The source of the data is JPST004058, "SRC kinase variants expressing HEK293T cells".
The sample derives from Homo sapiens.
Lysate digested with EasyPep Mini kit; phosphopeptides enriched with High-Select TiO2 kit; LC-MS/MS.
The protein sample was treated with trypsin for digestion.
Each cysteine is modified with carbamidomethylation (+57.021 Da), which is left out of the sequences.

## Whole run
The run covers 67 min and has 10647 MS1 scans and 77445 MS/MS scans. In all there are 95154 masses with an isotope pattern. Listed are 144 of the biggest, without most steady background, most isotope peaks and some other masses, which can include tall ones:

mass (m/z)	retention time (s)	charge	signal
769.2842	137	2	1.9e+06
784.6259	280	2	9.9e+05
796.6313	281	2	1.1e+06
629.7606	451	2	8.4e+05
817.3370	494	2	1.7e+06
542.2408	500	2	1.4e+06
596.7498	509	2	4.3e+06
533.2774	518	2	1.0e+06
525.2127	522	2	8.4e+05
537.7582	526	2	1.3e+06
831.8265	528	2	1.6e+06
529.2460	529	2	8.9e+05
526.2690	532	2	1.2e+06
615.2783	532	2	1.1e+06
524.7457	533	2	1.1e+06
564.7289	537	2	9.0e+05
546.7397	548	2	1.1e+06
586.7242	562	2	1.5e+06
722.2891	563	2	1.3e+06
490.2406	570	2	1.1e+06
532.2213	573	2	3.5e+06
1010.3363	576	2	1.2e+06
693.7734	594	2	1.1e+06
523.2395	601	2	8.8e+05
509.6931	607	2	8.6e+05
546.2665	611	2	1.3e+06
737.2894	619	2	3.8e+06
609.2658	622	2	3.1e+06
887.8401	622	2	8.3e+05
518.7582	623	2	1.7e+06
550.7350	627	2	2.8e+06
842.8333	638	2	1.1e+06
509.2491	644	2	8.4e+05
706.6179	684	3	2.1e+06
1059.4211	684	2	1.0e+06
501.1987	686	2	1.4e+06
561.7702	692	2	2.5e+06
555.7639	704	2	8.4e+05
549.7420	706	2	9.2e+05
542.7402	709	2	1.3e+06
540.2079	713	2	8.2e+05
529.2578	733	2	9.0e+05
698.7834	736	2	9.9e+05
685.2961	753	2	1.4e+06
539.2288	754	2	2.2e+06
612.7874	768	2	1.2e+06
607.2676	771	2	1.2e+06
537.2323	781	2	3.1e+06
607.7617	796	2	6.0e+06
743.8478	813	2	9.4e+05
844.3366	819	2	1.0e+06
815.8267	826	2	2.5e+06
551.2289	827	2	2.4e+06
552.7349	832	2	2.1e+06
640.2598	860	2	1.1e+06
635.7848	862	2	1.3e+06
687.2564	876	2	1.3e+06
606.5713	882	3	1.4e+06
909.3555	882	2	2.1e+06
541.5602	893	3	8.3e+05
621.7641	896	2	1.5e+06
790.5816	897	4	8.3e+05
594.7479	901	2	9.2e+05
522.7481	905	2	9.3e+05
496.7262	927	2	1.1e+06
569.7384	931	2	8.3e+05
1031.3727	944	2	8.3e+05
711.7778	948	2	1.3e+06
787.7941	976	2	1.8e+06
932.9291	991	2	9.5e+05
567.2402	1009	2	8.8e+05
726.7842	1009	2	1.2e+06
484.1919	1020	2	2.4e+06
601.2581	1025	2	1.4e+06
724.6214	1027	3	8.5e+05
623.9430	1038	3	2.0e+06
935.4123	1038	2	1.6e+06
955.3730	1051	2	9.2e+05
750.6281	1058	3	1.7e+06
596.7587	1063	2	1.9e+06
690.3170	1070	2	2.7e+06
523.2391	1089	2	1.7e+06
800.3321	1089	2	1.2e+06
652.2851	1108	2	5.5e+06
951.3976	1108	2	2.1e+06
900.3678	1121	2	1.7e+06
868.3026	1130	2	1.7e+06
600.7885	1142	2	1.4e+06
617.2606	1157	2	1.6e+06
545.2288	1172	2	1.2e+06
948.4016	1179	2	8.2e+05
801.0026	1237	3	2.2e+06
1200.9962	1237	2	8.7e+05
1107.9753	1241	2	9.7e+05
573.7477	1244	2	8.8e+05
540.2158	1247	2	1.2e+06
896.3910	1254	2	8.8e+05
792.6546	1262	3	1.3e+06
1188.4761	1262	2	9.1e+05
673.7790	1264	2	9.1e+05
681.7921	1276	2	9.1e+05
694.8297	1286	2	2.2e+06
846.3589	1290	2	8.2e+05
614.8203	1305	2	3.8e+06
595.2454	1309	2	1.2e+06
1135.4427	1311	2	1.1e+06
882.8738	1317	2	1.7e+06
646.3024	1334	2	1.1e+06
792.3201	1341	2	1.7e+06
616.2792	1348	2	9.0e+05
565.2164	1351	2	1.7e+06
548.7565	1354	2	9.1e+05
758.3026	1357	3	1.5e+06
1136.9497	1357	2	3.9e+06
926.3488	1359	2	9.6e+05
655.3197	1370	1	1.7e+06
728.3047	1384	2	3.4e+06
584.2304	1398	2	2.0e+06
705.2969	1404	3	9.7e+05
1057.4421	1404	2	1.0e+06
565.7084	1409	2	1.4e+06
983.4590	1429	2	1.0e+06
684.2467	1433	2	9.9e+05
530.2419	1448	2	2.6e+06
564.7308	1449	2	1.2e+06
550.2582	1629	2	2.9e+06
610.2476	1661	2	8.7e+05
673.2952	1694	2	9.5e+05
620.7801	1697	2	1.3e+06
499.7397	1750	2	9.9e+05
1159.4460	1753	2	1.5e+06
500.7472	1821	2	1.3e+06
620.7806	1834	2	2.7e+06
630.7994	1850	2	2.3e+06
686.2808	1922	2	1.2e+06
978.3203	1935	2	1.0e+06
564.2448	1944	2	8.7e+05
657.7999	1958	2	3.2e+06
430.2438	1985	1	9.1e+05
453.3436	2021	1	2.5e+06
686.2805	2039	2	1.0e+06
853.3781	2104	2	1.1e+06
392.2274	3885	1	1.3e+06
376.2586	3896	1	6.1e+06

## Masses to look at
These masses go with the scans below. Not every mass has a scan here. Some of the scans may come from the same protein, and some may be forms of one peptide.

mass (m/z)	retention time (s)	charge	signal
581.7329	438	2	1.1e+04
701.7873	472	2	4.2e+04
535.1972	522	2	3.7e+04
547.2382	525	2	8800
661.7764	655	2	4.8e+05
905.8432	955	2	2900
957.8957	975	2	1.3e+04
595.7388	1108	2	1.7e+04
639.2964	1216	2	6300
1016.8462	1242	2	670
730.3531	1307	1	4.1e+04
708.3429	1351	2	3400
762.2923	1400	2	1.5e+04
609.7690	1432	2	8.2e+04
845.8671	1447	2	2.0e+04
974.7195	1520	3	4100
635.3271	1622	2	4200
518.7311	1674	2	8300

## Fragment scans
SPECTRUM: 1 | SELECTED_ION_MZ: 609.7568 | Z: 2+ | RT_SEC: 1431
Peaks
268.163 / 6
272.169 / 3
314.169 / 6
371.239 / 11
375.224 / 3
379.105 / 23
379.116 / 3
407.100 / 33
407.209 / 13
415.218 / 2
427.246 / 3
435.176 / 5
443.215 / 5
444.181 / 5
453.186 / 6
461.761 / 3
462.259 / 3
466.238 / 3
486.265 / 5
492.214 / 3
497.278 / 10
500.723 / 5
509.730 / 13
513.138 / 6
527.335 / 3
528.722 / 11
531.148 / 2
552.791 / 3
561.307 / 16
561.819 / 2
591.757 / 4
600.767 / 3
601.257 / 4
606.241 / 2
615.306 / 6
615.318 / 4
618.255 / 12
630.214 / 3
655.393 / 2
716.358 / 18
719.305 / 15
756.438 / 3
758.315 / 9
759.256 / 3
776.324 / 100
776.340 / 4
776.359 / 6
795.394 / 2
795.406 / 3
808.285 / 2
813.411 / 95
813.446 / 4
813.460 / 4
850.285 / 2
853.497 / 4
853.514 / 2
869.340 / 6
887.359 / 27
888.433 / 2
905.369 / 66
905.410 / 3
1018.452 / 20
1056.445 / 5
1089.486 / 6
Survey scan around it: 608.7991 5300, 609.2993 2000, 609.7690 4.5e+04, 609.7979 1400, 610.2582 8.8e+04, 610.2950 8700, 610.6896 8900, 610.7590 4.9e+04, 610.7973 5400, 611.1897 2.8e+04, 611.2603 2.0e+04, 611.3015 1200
Peptide candidates:
1. FNTENLGES(+79.97)K (prob. 90%)
Protein: Nesprin-1 (SYNE1, Q8NF91)
Peak identities: 492.214 b4; 606.241 b5; 776.359 b7; 905.410 b8

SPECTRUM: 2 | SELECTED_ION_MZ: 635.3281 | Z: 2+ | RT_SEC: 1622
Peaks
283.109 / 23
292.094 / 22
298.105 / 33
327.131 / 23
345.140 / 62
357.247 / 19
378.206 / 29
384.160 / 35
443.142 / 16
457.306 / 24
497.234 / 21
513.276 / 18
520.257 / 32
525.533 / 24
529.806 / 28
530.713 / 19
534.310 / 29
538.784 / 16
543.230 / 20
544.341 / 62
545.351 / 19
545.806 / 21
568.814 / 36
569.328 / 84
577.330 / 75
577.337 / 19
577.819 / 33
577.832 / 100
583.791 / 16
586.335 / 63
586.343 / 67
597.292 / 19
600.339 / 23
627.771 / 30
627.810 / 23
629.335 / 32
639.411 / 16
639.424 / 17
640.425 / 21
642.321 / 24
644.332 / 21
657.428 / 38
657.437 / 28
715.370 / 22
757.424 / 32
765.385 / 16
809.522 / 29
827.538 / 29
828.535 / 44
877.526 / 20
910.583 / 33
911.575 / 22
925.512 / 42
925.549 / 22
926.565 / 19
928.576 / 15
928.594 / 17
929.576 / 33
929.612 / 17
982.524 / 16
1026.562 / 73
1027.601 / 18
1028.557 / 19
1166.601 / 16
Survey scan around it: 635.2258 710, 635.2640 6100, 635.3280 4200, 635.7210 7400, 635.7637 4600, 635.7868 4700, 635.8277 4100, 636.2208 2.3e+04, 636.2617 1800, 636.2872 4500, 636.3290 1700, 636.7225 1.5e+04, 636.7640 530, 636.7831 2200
Peptide candidates:
1. NETGLLSS(+79.97)IKK (prob. 75%)
2. NETGLLS(+79.97)SIKK (prob. 25%)
Protein: CTD small phosphatase-like protein 2 (CTDSPL2, Q05D32)
Peak identities (first sequence): 642.321 y5; 378.206 y6++; 925.512 y8; 1026.562 y9; 345.140 b3; 544.341 y5-H3PO4; 657.428 y6-H3PO4; 827.538 y8-H3PO4; 928.576 y9-H3PO4; 327.131 b3-H2O; 497.234 b5-H2O; 586.335 parent-H3PO4++

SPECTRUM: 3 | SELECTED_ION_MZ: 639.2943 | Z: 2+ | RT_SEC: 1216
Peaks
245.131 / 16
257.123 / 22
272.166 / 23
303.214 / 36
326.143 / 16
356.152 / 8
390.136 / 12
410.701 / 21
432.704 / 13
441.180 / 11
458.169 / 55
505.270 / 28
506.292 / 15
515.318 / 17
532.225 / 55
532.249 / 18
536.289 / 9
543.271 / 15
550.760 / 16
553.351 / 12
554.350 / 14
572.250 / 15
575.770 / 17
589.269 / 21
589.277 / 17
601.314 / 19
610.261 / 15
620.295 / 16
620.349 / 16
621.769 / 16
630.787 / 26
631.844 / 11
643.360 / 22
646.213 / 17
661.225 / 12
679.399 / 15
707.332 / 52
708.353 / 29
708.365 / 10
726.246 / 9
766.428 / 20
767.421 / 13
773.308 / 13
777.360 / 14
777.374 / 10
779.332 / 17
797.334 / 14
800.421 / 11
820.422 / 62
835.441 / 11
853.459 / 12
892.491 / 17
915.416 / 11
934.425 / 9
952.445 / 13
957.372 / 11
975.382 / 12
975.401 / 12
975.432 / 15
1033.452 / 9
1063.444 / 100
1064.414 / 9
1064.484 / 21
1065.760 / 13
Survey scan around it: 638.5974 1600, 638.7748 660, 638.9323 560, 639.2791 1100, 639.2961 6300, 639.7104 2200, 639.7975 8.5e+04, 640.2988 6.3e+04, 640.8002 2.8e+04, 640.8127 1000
Peptide candidates:
1. TLY(+79.97)ISDSDKR (prob. 99%)
Protein: Recombining binding protein suppressor of hairless (RBPJ, Q06330)
Peak identities: 303.214 y2; 505.270 y4; 620.295 y5; 707.332 y6; 820.422 y7; 1063.444 y8; 532.225 y8++; 458.169 b3; 773.308 b6; 975.382 b8; 957.372 b8-H2O; 630.787 parent-NH3++

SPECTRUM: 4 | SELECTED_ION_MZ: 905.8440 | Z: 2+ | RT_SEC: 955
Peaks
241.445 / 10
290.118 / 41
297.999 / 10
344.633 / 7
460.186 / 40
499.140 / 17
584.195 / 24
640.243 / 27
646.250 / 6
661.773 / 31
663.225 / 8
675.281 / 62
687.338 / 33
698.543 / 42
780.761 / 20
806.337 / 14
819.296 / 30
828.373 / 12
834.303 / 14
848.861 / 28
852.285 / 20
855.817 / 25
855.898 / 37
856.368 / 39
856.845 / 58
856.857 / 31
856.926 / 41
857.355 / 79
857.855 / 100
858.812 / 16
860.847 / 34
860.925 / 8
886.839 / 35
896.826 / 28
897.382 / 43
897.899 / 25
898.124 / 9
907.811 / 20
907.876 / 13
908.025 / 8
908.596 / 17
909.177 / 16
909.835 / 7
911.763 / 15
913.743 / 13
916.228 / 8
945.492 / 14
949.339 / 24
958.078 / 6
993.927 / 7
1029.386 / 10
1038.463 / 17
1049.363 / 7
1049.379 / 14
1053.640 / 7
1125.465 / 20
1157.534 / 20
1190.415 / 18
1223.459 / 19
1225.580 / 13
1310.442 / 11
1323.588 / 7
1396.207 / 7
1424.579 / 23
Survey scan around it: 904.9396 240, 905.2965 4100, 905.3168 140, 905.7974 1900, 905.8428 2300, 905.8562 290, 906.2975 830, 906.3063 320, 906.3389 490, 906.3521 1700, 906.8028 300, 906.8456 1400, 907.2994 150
Peptide candidates:
1. TPTCQSSTDCS(+79.97)PYAR (prob. 75%)
2. TPTCQSST(+79.97)DCSPYAR (prob. 10%)
3. other (prob. 15%)
Protein: Kinesin-like protein KIF20A (KIF20A, O95235), if the peptide is right
Peak identities (first sequence): 1049.379 y8; 1223.459 y10; 460.186 b4; 675.281 b6; 1125.465 y10-H3PO4; 806.337 y14-H3PO4++; 856.857 parent-H3PO4++; 896.826 parent-H2O++

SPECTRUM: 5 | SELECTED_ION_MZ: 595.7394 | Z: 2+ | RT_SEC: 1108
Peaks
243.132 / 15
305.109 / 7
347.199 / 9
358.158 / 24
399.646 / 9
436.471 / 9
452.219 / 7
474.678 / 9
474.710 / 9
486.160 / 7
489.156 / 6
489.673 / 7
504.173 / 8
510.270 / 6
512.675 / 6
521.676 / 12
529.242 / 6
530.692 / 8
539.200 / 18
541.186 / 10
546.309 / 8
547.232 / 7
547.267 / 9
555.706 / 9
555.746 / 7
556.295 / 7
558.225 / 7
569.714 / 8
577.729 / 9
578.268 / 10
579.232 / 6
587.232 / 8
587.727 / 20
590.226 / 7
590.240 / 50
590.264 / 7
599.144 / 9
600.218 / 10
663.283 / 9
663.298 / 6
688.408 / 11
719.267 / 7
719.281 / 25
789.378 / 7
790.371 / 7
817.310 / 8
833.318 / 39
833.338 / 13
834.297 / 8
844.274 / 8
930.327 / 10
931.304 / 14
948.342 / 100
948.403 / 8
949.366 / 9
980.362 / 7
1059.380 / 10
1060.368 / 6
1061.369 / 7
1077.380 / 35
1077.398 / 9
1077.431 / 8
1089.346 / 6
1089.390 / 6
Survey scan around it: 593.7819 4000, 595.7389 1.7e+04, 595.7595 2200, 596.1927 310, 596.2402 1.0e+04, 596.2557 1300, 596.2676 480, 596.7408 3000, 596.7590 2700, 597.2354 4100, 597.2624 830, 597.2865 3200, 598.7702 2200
Peptide candidates:
1. IEDNEY(+79.97)TAR (prob. 99%)
Protein: Tyrosine-protein kinase Yes (YES1, P07947) (or a close relative)
Peak identities: 347.199 y3; 590.240 y4; 719.281 y5; 833.318 y6; 948.342 y7; 474.678 y7++; 1077.380 y8; 539.200 y8++; 243.132 b2; 358.158 b3; 844.274 b6; 930.327 y7-H2O; 931.304 y7-NH3; 1059.380 y8-H2O; 1060.368 y8-NH3; 530.692 y8-NH3++; 587.232 parent-NH3++; 1061.369 y8-NH3 isotope

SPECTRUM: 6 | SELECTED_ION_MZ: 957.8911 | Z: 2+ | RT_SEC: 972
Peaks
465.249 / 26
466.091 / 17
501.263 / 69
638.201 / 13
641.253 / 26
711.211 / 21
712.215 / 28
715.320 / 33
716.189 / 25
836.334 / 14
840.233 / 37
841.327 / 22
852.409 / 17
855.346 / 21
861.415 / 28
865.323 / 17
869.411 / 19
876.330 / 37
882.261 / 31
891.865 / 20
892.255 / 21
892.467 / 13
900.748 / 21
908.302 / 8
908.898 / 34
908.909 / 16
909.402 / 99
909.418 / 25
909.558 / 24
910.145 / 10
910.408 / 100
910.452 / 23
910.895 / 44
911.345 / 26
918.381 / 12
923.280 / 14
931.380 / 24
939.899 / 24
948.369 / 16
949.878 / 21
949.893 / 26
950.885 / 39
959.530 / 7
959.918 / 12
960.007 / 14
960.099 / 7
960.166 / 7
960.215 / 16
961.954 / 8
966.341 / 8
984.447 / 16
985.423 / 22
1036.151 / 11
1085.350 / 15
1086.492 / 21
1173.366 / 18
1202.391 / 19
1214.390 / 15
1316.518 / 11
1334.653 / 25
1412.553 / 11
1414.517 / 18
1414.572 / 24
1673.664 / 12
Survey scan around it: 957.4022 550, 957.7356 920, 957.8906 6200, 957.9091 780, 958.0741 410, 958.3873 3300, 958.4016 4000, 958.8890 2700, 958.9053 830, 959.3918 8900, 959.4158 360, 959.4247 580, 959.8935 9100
Peptide candidates:
1. S(+79.97)RSSNNDDEDLTPEQK (prob. 40%)
2. SRSS(+79.97)NNDDEDLTPEQK (prob. 10%)
3. SRS(+79.97)SNNDDEDLTPEQK (prob. 10%)
4. other (prob. 40%)
Protein: Isoform B+delta of Transcription factor 4 (TCF4, P15884-4) (or a close relative), if the peptide is right
Peak identities (first sequence): 501.263 y4; 1085.350 b9; 1414.517 b12; 1316.518 b12-H3PO4; 876.330 b15-NH3++; 908.898 parent-H3PO4++

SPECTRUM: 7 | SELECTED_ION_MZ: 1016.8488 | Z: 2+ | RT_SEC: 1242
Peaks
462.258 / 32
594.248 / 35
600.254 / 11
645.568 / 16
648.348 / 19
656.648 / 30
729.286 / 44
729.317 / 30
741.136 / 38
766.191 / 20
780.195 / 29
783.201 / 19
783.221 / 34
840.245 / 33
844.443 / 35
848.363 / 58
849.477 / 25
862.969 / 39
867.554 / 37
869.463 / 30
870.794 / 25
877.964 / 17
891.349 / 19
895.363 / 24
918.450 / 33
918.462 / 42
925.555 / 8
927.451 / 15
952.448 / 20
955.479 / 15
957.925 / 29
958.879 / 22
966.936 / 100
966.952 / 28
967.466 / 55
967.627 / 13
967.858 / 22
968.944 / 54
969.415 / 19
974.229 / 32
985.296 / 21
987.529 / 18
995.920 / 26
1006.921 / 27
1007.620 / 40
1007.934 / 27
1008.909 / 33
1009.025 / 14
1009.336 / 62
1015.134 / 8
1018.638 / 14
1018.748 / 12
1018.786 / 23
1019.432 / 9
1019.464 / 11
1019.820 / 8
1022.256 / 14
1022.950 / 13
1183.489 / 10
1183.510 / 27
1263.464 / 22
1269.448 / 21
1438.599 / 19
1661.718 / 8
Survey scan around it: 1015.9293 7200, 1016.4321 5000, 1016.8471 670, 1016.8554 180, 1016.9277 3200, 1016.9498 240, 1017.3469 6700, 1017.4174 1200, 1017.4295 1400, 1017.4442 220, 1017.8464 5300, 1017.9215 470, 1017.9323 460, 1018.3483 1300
Peptide candidates: none found

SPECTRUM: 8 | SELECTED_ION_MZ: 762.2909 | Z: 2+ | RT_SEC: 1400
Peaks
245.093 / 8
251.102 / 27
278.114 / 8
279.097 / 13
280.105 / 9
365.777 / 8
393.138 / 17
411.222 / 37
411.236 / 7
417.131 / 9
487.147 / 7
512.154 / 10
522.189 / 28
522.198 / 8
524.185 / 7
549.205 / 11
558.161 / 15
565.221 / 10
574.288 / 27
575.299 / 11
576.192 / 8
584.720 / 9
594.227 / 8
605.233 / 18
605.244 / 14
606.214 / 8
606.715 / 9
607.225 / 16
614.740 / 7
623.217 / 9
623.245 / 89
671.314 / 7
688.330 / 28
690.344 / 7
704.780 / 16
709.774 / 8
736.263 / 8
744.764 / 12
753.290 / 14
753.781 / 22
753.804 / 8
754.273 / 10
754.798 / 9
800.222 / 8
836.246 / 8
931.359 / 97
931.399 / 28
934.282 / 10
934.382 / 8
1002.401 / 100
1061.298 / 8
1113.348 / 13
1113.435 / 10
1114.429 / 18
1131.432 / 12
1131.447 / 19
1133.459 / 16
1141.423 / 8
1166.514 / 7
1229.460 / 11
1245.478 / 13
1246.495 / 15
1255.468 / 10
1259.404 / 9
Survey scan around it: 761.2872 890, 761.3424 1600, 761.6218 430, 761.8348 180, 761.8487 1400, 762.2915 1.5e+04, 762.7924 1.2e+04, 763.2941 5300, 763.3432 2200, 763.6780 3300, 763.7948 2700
Peptide candidates:
1. DYNEAY(+79.97)NYYTK (prob. 99%)
Protein: DnaJ homolog subfamily C member 7 (DNAJC7, Q99615)
Peak identities: 411.222 y3; 574.288 y4; 688.330 y5; 931.359 y6; 1002.401 y7; 1131.447 y8; 1245.478 y9; 623.245 y9++; 704.780 y10++; 279.097 b2; 393.138 b3; 522.189 b4; 836.246 b6; 1113.348 b8; 671.314 y5-NH3; 1113.435 y8-H2O; 1114.429 y8-NH3; 614.740 y9-NH3++; 576.192 b5-NH3; 1259.404 b9-NH3; 251.102 a2; 753.290 parent-H2O++; 753.781 parent-NH3++; 278.114 internal YN; 558.161 internal NEAY(+79.97)

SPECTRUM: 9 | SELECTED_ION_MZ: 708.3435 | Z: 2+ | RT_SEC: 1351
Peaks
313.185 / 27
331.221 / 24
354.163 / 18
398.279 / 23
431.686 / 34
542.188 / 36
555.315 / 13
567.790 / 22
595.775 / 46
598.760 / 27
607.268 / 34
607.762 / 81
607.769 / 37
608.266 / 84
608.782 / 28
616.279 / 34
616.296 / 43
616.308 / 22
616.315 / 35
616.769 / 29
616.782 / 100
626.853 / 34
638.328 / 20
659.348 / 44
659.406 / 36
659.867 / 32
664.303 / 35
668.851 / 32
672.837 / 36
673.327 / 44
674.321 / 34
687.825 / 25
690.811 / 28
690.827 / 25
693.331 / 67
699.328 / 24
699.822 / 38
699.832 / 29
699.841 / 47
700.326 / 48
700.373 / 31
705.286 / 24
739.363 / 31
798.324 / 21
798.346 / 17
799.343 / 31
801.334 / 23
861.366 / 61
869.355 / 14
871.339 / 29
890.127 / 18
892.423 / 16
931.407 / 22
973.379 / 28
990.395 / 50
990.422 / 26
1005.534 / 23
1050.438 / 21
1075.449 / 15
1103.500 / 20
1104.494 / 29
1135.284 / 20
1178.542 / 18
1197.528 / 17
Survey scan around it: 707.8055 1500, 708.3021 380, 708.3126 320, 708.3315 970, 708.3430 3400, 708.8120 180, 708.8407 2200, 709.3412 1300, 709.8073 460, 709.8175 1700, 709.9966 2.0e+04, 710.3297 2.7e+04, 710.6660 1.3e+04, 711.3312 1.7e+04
Peptide candidates:
1. AIQLEY(+79.97)SEARR (prob. 90%)
Protein: 26S proteasome non-ATPase regulatory subunit 3 (PSMD3, O43242)
Peak identities: 331.221 y2; 861.366 y6; 1103.500 y8; 616.279 y9++; 313.185 b3; 555.315 b5; 798.346 b6; 973.379 y7-NH3; 607.268 y9-H2O++; 607.762 y9-NH3++; 664.303 y10-NH3++; 659.348 parent-H3PO4++; 699.328 parent-H2O++; 699.822 parent-NH3++; 607.769 y9-H2O++ isotope; 608.266 y9-NH3++ isotope; 699.832 parent-H2O++ isotope; 700.326 parent-NH3++ isotope

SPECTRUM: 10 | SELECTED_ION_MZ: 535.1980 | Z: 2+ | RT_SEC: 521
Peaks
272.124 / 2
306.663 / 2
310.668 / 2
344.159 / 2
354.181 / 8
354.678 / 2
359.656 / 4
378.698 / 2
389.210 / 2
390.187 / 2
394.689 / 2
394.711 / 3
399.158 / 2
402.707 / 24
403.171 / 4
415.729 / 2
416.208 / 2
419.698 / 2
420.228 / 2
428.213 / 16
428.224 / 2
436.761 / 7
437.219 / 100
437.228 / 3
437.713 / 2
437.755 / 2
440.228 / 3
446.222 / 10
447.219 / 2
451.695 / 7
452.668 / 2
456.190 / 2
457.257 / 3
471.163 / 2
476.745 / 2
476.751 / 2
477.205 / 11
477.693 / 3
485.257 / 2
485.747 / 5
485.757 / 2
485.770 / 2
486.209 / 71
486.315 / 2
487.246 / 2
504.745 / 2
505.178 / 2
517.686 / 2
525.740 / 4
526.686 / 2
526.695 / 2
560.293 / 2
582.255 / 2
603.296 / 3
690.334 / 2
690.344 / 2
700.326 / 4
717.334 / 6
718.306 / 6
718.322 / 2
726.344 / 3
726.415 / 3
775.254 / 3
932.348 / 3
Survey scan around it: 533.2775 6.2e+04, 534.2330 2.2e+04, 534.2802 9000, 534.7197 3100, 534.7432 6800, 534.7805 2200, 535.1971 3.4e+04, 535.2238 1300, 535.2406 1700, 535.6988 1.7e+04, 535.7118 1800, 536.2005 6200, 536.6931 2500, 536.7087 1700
Peptide candidates:
1. S(+79.97)PSYGRS(+79.97)R (prob. 98%)
Protein: Serine/arginine-rich splicing factor 1 (SRSF1, Q07955)
Peak identities: 718.306 y5; 359.656 y5++; 403.171 y6++; 451.695 y7++; 457.257 y4-H3PO4; 310.668 y5-H3PO4++; 354.181 y6-H3PO4++; 402.707 y7-H3PO4++; 399.158 b7-H3PO4++; 486.209 parent-H3PO4++; 526.686 parent-NH3++

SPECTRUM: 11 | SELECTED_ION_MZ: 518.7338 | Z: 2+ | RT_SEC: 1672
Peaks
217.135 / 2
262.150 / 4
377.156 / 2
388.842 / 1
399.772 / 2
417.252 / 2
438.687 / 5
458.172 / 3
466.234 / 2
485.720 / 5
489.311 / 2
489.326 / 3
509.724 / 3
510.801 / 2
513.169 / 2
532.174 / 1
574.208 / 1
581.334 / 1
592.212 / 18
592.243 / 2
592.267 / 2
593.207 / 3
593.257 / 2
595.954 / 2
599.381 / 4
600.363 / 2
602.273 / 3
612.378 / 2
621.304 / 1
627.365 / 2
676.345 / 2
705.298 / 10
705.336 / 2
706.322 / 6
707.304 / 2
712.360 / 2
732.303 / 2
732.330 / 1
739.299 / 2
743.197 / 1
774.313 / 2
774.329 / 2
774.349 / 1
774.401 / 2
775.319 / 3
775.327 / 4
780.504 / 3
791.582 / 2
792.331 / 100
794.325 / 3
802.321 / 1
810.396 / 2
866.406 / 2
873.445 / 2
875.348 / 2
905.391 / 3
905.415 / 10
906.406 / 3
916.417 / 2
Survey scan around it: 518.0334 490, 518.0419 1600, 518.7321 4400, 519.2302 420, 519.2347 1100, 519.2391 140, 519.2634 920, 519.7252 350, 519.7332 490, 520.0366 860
Peptide candidates:
1. MISLSY(+79.97)SR (prob. 99%)
Protein: 26S proteasome non-ATPase regulatory subunit 3 (PSMD3, O43242)
Peak identities: 262.150 y2; 592.212 y4; 705.298 y5; 792.331 y6; 905.415 y7; 775.319 b6; 574.208 y4-H2O; 774.313 y6-H2O; 217.135 a2; 509.724 parent-H2O++

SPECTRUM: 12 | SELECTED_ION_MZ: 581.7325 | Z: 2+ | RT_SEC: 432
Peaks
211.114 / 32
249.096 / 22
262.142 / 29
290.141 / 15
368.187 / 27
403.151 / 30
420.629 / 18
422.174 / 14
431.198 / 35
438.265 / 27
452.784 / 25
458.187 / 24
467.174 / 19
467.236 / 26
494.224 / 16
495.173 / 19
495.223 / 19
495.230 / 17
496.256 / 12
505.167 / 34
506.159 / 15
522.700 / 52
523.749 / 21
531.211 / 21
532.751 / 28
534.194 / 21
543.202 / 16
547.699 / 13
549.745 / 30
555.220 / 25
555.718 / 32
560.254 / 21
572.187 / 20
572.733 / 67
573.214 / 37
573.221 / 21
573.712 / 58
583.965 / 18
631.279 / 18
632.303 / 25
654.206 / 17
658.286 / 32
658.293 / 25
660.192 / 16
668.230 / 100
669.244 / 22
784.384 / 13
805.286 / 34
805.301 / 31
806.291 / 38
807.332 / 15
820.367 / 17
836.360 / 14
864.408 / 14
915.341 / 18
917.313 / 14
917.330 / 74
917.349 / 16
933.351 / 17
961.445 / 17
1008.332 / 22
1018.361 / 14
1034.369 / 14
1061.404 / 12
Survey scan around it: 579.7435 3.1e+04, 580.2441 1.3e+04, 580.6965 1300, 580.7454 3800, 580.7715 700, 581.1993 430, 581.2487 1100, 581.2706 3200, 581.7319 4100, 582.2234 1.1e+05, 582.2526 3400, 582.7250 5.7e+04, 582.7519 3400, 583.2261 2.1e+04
Peptide candidates:
1. TQQHYY(+79.97)DK (prob. 99%)
Protein: Glycogen phosphorylase, liver form (PYGL, P06737)
Peak identities: 262.142 y2; 505.167 y3; 668.230 y4; 805.286 y5; 403.151 y5++; 933.351 y6; 467.174 y6++; 1061.404 y7; 531.211 y7++; 495.230 b4; 658.293 b5; 915.341 y6-H2O; 522.700 y7-NH3++; 467.236 a4; 532.751 parent-H3PO4++; 572.733 parent-H2O++; 573.221 parent-NH3++

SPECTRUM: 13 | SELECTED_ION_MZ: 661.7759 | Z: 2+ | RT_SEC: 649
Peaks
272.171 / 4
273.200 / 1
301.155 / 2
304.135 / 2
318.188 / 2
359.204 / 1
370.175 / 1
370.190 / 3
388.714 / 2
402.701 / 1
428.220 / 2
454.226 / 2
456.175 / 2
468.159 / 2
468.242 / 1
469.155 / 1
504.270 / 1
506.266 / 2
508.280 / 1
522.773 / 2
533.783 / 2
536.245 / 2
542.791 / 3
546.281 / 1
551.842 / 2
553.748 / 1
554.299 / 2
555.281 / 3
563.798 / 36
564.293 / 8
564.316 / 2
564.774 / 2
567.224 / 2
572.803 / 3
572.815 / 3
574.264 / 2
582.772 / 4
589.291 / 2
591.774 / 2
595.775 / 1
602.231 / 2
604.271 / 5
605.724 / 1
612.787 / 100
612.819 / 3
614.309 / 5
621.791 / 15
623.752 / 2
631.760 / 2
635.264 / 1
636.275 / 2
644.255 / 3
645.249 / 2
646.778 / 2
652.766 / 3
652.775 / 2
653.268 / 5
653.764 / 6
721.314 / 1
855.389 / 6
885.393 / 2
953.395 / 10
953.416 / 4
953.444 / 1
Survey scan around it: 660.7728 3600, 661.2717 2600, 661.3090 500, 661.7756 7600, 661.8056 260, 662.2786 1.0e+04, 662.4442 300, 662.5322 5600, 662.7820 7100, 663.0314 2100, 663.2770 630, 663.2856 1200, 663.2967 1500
Peptide candidates:
1. SRGS(+79.97)PRY(+79.97)SPR (prob. 65%)
2. SRGS(+79.97)PRYS(+79.97)PR (prob. 10%)
3. S(+79.97)RGSPRY(+79.97)SPR (prob. 5%)
4. other (prob. 20%)
Protein: Serine/arginine-rich splicing factor 1 (SRSF1, Q07955)
Peak identities (first sequence): 272.171 y2; 359.204 y3; 602.231 y4; 855.389 y6; 468.159 b4; 721.314 b6; 953.395 b8-H3PO4; 612.787 parent-H3PO4++; 652.766 parent-H2O++; 653.268 parent-NH3++; 653.764 parent-NH3++ isotope

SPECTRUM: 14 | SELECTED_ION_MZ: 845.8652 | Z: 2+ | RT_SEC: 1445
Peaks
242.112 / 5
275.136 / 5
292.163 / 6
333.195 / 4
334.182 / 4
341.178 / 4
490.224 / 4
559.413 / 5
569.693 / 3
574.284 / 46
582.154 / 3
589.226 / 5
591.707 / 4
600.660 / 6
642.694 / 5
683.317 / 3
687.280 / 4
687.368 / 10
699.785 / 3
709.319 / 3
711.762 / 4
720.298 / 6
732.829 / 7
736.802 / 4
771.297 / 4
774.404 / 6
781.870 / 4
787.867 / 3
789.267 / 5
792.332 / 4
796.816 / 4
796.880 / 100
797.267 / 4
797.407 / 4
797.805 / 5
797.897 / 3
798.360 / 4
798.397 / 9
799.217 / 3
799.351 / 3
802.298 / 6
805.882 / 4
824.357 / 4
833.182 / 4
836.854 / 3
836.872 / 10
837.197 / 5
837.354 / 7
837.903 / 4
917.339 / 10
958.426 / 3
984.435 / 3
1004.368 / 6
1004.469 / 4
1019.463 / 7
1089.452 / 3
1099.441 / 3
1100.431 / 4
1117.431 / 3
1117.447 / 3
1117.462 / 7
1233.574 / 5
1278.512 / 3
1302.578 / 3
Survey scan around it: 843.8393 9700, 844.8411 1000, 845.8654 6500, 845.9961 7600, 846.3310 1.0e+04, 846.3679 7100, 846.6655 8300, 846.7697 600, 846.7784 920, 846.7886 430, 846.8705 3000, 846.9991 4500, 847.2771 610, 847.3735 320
Peptide candidates:
1. KYS(+79.97)EVDDSLPSGGEK (prob. 95%)
Protein: CTD small phosphatase-like protein 2 (CTDSPL2, Q05D32)
Peak identities: 574.284 y6; 687.368 y7; 774.404 y8; 1004.469 y10; 292.163 b2; 687.280 b5; 802.298 b6; 917.339 b7; 1004.368 b8; 1117.447 b9; 732.829 y14-H3PO4++; 275.136 b2-NH3; 490.224 b4-H3PO4; 1019.463 b9-H3PO4; 1099.441 b9-H2O; 1100.431 b9-NH3; 699.785 b13-NH3++; 1089.452 a9; 796.880 parent-H3PO4++; 836.854 parent-H2O++; 837.354 parent-NH3++

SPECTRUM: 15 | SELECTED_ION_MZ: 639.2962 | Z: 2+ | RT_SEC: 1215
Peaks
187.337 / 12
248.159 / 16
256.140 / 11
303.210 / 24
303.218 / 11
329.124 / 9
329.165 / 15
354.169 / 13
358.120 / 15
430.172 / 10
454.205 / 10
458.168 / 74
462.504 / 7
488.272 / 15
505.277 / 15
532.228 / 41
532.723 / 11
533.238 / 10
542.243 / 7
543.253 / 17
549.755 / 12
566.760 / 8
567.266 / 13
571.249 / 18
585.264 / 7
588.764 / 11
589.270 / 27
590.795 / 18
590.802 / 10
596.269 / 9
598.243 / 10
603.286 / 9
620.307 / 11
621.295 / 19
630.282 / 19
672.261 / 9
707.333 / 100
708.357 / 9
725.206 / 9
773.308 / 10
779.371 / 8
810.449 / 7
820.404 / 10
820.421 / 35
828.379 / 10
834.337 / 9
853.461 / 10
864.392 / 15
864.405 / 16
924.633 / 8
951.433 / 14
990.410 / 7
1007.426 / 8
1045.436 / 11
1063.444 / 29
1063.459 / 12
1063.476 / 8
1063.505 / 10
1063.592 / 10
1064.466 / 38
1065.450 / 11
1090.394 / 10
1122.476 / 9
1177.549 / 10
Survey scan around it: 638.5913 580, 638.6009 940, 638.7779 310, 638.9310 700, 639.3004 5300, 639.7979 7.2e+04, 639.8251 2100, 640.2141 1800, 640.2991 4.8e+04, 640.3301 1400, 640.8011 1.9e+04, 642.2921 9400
The same precursor as scan 3 and at about the same time. Recurring here: scan 3's b6, y2, y4, y5, y6, y7, y8 and y8++.
Peptide candidates:
1. TLY(+79.97)ISDSDKR (prob. 99%)
Protein: Recombining binding protein suppressor of hairless (RBPJ, Q06330)
Peak identities: 303.210 y2; 505.277 y4; 620.307 y5; 707.333 y6; 354.169 y6++; 820.421 y7; 1063.444 y8; 532.228 y8++; 588.764 y9++; 458.168 b3; 571.249 b4; 773.308 b6; 1045.436 y8-H2O; 430.172 a3; 630.282 parent-H2O++

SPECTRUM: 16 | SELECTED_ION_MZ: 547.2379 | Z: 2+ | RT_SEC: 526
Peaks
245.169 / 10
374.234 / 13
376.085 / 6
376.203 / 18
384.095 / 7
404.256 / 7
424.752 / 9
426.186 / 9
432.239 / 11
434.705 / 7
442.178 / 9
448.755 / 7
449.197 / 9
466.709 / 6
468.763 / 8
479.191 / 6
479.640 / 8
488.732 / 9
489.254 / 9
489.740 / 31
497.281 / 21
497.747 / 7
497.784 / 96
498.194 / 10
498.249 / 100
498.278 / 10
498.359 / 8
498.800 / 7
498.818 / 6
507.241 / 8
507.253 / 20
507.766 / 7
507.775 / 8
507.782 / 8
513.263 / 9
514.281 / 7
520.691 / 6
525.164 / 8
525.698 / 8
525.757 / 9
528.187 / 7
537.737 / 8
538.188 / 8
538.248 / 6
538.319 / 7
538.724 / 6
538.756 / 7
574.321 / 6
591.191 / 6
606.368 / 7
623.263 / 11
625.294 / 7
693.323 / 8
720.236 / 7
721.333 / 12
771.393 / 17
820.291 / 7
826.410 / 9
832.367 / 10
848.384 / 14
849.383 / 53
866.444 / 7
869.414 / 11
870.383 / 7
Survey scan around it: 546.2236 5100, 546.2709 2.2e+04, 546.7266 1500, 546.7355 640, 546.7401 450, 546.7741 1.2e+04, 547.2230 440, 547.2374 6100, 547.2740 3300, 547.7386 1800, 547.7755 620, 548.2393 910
Peptide candidates:
1. HSGAS(+79.97)AEVQK (prob. 50%)
2. HS(+79.97)GASAEVQK (prob. 50%)
Protein: DnaJ homolog subfamily C member 7 (DNAJC7, Q99615)
Peak identities (first sequence): 374.234 y3; 574.321 y5; 591.191 b6; 720.236 b7; 771.393 y8-H3PO4; 426.186 y8-H2O++; 721.333 b8-H3PO4; 849.383 b9-H3PO4; 498.249 parent-H3PO4++; 538.724 parent-NH3++

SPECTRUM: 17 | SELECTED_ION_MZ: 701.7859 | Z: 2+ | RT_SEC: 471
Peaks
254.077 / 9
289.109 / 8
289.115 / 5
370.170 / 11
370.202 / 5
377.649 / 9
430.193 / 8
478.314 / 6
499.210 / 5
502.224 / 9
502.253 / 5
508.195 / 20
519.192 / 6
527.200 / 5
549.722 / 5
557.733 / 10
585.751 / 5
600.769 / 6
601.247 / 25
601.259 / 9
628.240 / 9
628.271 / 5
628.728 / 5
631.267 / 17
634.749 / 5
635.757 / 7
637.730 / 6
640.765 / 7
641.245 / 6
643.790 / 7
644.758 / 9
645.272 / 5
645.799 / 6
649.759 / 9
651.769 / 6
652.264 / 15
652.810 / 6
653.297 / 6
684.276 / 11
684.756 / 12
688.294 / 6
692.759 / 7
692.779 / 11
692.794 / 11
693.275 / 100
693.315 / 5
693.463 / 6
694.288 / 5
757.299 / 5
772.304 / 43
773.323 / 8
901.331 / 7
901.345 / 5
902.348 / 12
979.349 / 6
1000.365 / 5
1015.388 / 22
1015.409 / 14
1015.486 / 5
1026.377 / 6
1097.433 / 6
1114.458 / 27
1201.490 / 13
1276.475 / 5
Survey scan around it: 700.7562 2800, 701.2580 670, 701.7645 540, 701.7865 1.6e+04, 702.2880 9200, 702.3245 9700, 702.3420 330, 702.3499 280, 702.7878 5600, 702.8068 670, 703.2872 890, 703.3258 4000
Peptide candidates:
1. NSSVNEGSTY(+79.97)HK (prob. 99%)
Protein: Protein phosphatase 1 regulatory subunit 12A (PPP1R12A, O14974)
Peak identities: 527.200 y3; 628.240 y4; 772.304 y6; 901.345 y7; 1015.388 y8; 508.195 y8++; 1114.458 y9; 557.733 y9++; 1201.490 y10; 601.247 y10++; 644.758 y11++; 289.115 b3; 502.224 b5; 631.267 b6; 688.294 b7; 628.728 b11++; 377.649 y6-H2O++; 1097.433 y9-NH3; 635.757 y11-H2O++; 370.170 b4-H2O; 692.779 parent-H2O++; 693.275 parent-NH3++; 430.193 internal SVNE

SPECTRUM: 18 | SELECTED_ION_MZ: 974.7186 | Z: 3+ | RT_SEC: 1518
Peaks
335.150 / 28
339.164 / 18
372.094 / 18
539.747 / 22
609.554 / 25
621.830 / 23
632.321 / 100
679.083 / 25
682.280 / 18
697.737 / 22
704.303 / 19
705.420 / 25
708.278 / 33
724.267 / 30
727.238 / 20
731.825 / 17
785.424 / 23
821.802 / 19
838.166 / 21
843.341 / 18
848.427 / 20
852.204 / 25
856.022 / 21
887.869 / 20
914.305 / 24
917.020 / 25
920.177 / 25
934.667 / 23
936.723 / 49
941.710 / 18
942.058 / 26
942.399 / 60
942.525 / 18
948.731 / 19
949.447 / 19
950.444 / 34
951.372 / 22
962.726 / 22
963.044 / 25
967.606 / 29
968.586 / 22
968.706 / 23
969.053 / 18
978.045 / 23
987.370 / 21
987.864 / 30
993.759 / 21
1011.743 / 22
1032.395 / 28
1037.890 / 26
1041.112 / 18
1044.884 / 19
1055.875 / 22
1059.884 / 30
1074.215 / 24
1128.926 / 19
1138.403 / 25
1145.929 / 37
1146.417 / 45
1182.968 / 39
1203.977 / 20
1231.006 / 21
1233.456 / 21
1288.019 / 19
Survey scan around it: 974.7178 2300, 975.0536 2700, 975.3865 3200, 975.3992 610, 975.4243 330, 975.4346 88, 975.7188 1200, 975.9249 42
Peptide candidates: no confident match

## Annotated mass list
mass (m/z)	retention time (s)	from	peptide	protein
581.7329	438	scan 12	TQQHYY(+79.97)DK	PYGL
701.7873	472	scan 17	NSSVNEGSTY(+79.97)HK	PPP1R12A
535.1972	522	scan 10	S(+79.97)PSYGRS(+79.97)R	SRSF1
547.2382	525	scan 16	HSGAS(+79.97)AEVQK (site uncertain)	DNAJC7
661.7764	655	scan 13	SRGS(+79.97)PRY(+79.97)SPR (site uncertain)	SRSF1
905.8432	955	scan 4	TPTCQSSTDCS(+79.97)PYAR (uncertain)	KIF20A, if the peptide is right
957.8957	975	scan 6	S(+79.97)RSSNNDDEDLTPEQK (only a guess)	TCF4 (or a close relative), if the peptide is right
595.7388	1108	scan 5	IEDNEY(+79.97)TAR	YES1 (or a close relative)
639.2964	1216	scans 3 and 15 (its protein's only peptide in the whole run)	TLY(+79.97)ISDSDKR	RBPJ (rests on one peptide)
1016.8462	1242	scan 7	not assigned	-
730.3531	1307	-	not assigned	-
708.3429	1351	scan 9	AIQLEY(+79.97)SEARR	PSMD3
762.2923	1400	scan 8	DYNEAY(+79.97)NYYTK	DNAJC7
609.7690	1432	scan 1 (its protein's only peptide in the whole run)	FNTENLGES(+79.97)K	SYNE1 (rests on one peptide)
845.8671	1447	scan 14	KYS(+79.97)EVDDSLPSGGEK	CTDSPL2
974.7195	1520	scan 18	not assigned	-
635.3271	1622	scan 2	NETGLLSS(+79.97)IKK (site uncertain)	CTDSPL2
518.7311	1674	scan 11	MISLSY(+79.97)SR	PSMD3

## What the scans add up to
- Scans 2 and 14: 2 peptides of CTD small phosphatase-like protein 2 (CTDSPL2, Q05D32). These scans cover residues 26-40 and 44-54 of its 466 residues.
- Scans 8 and 16: 2 peptides of DnaJ homolog subfamily C member 7 (DNAJC7, Q99615). These scans cover residues 43-53 and 413-422 of its 494 residues.
- Scans 9 and 11: 2 peptides of 26S proteasome non-ATPase regulatory subunit 3 (PSMD3, O43242). These scans cover residues 297-307 and 409-416 of its 534 residues.
- Scans 10 and 13: 2 peptides of Serine/arginine-rich splicing factor 1 (SRSF1, Q07955). These scans cover residues 199-206 and 231-240 of its 248 residues.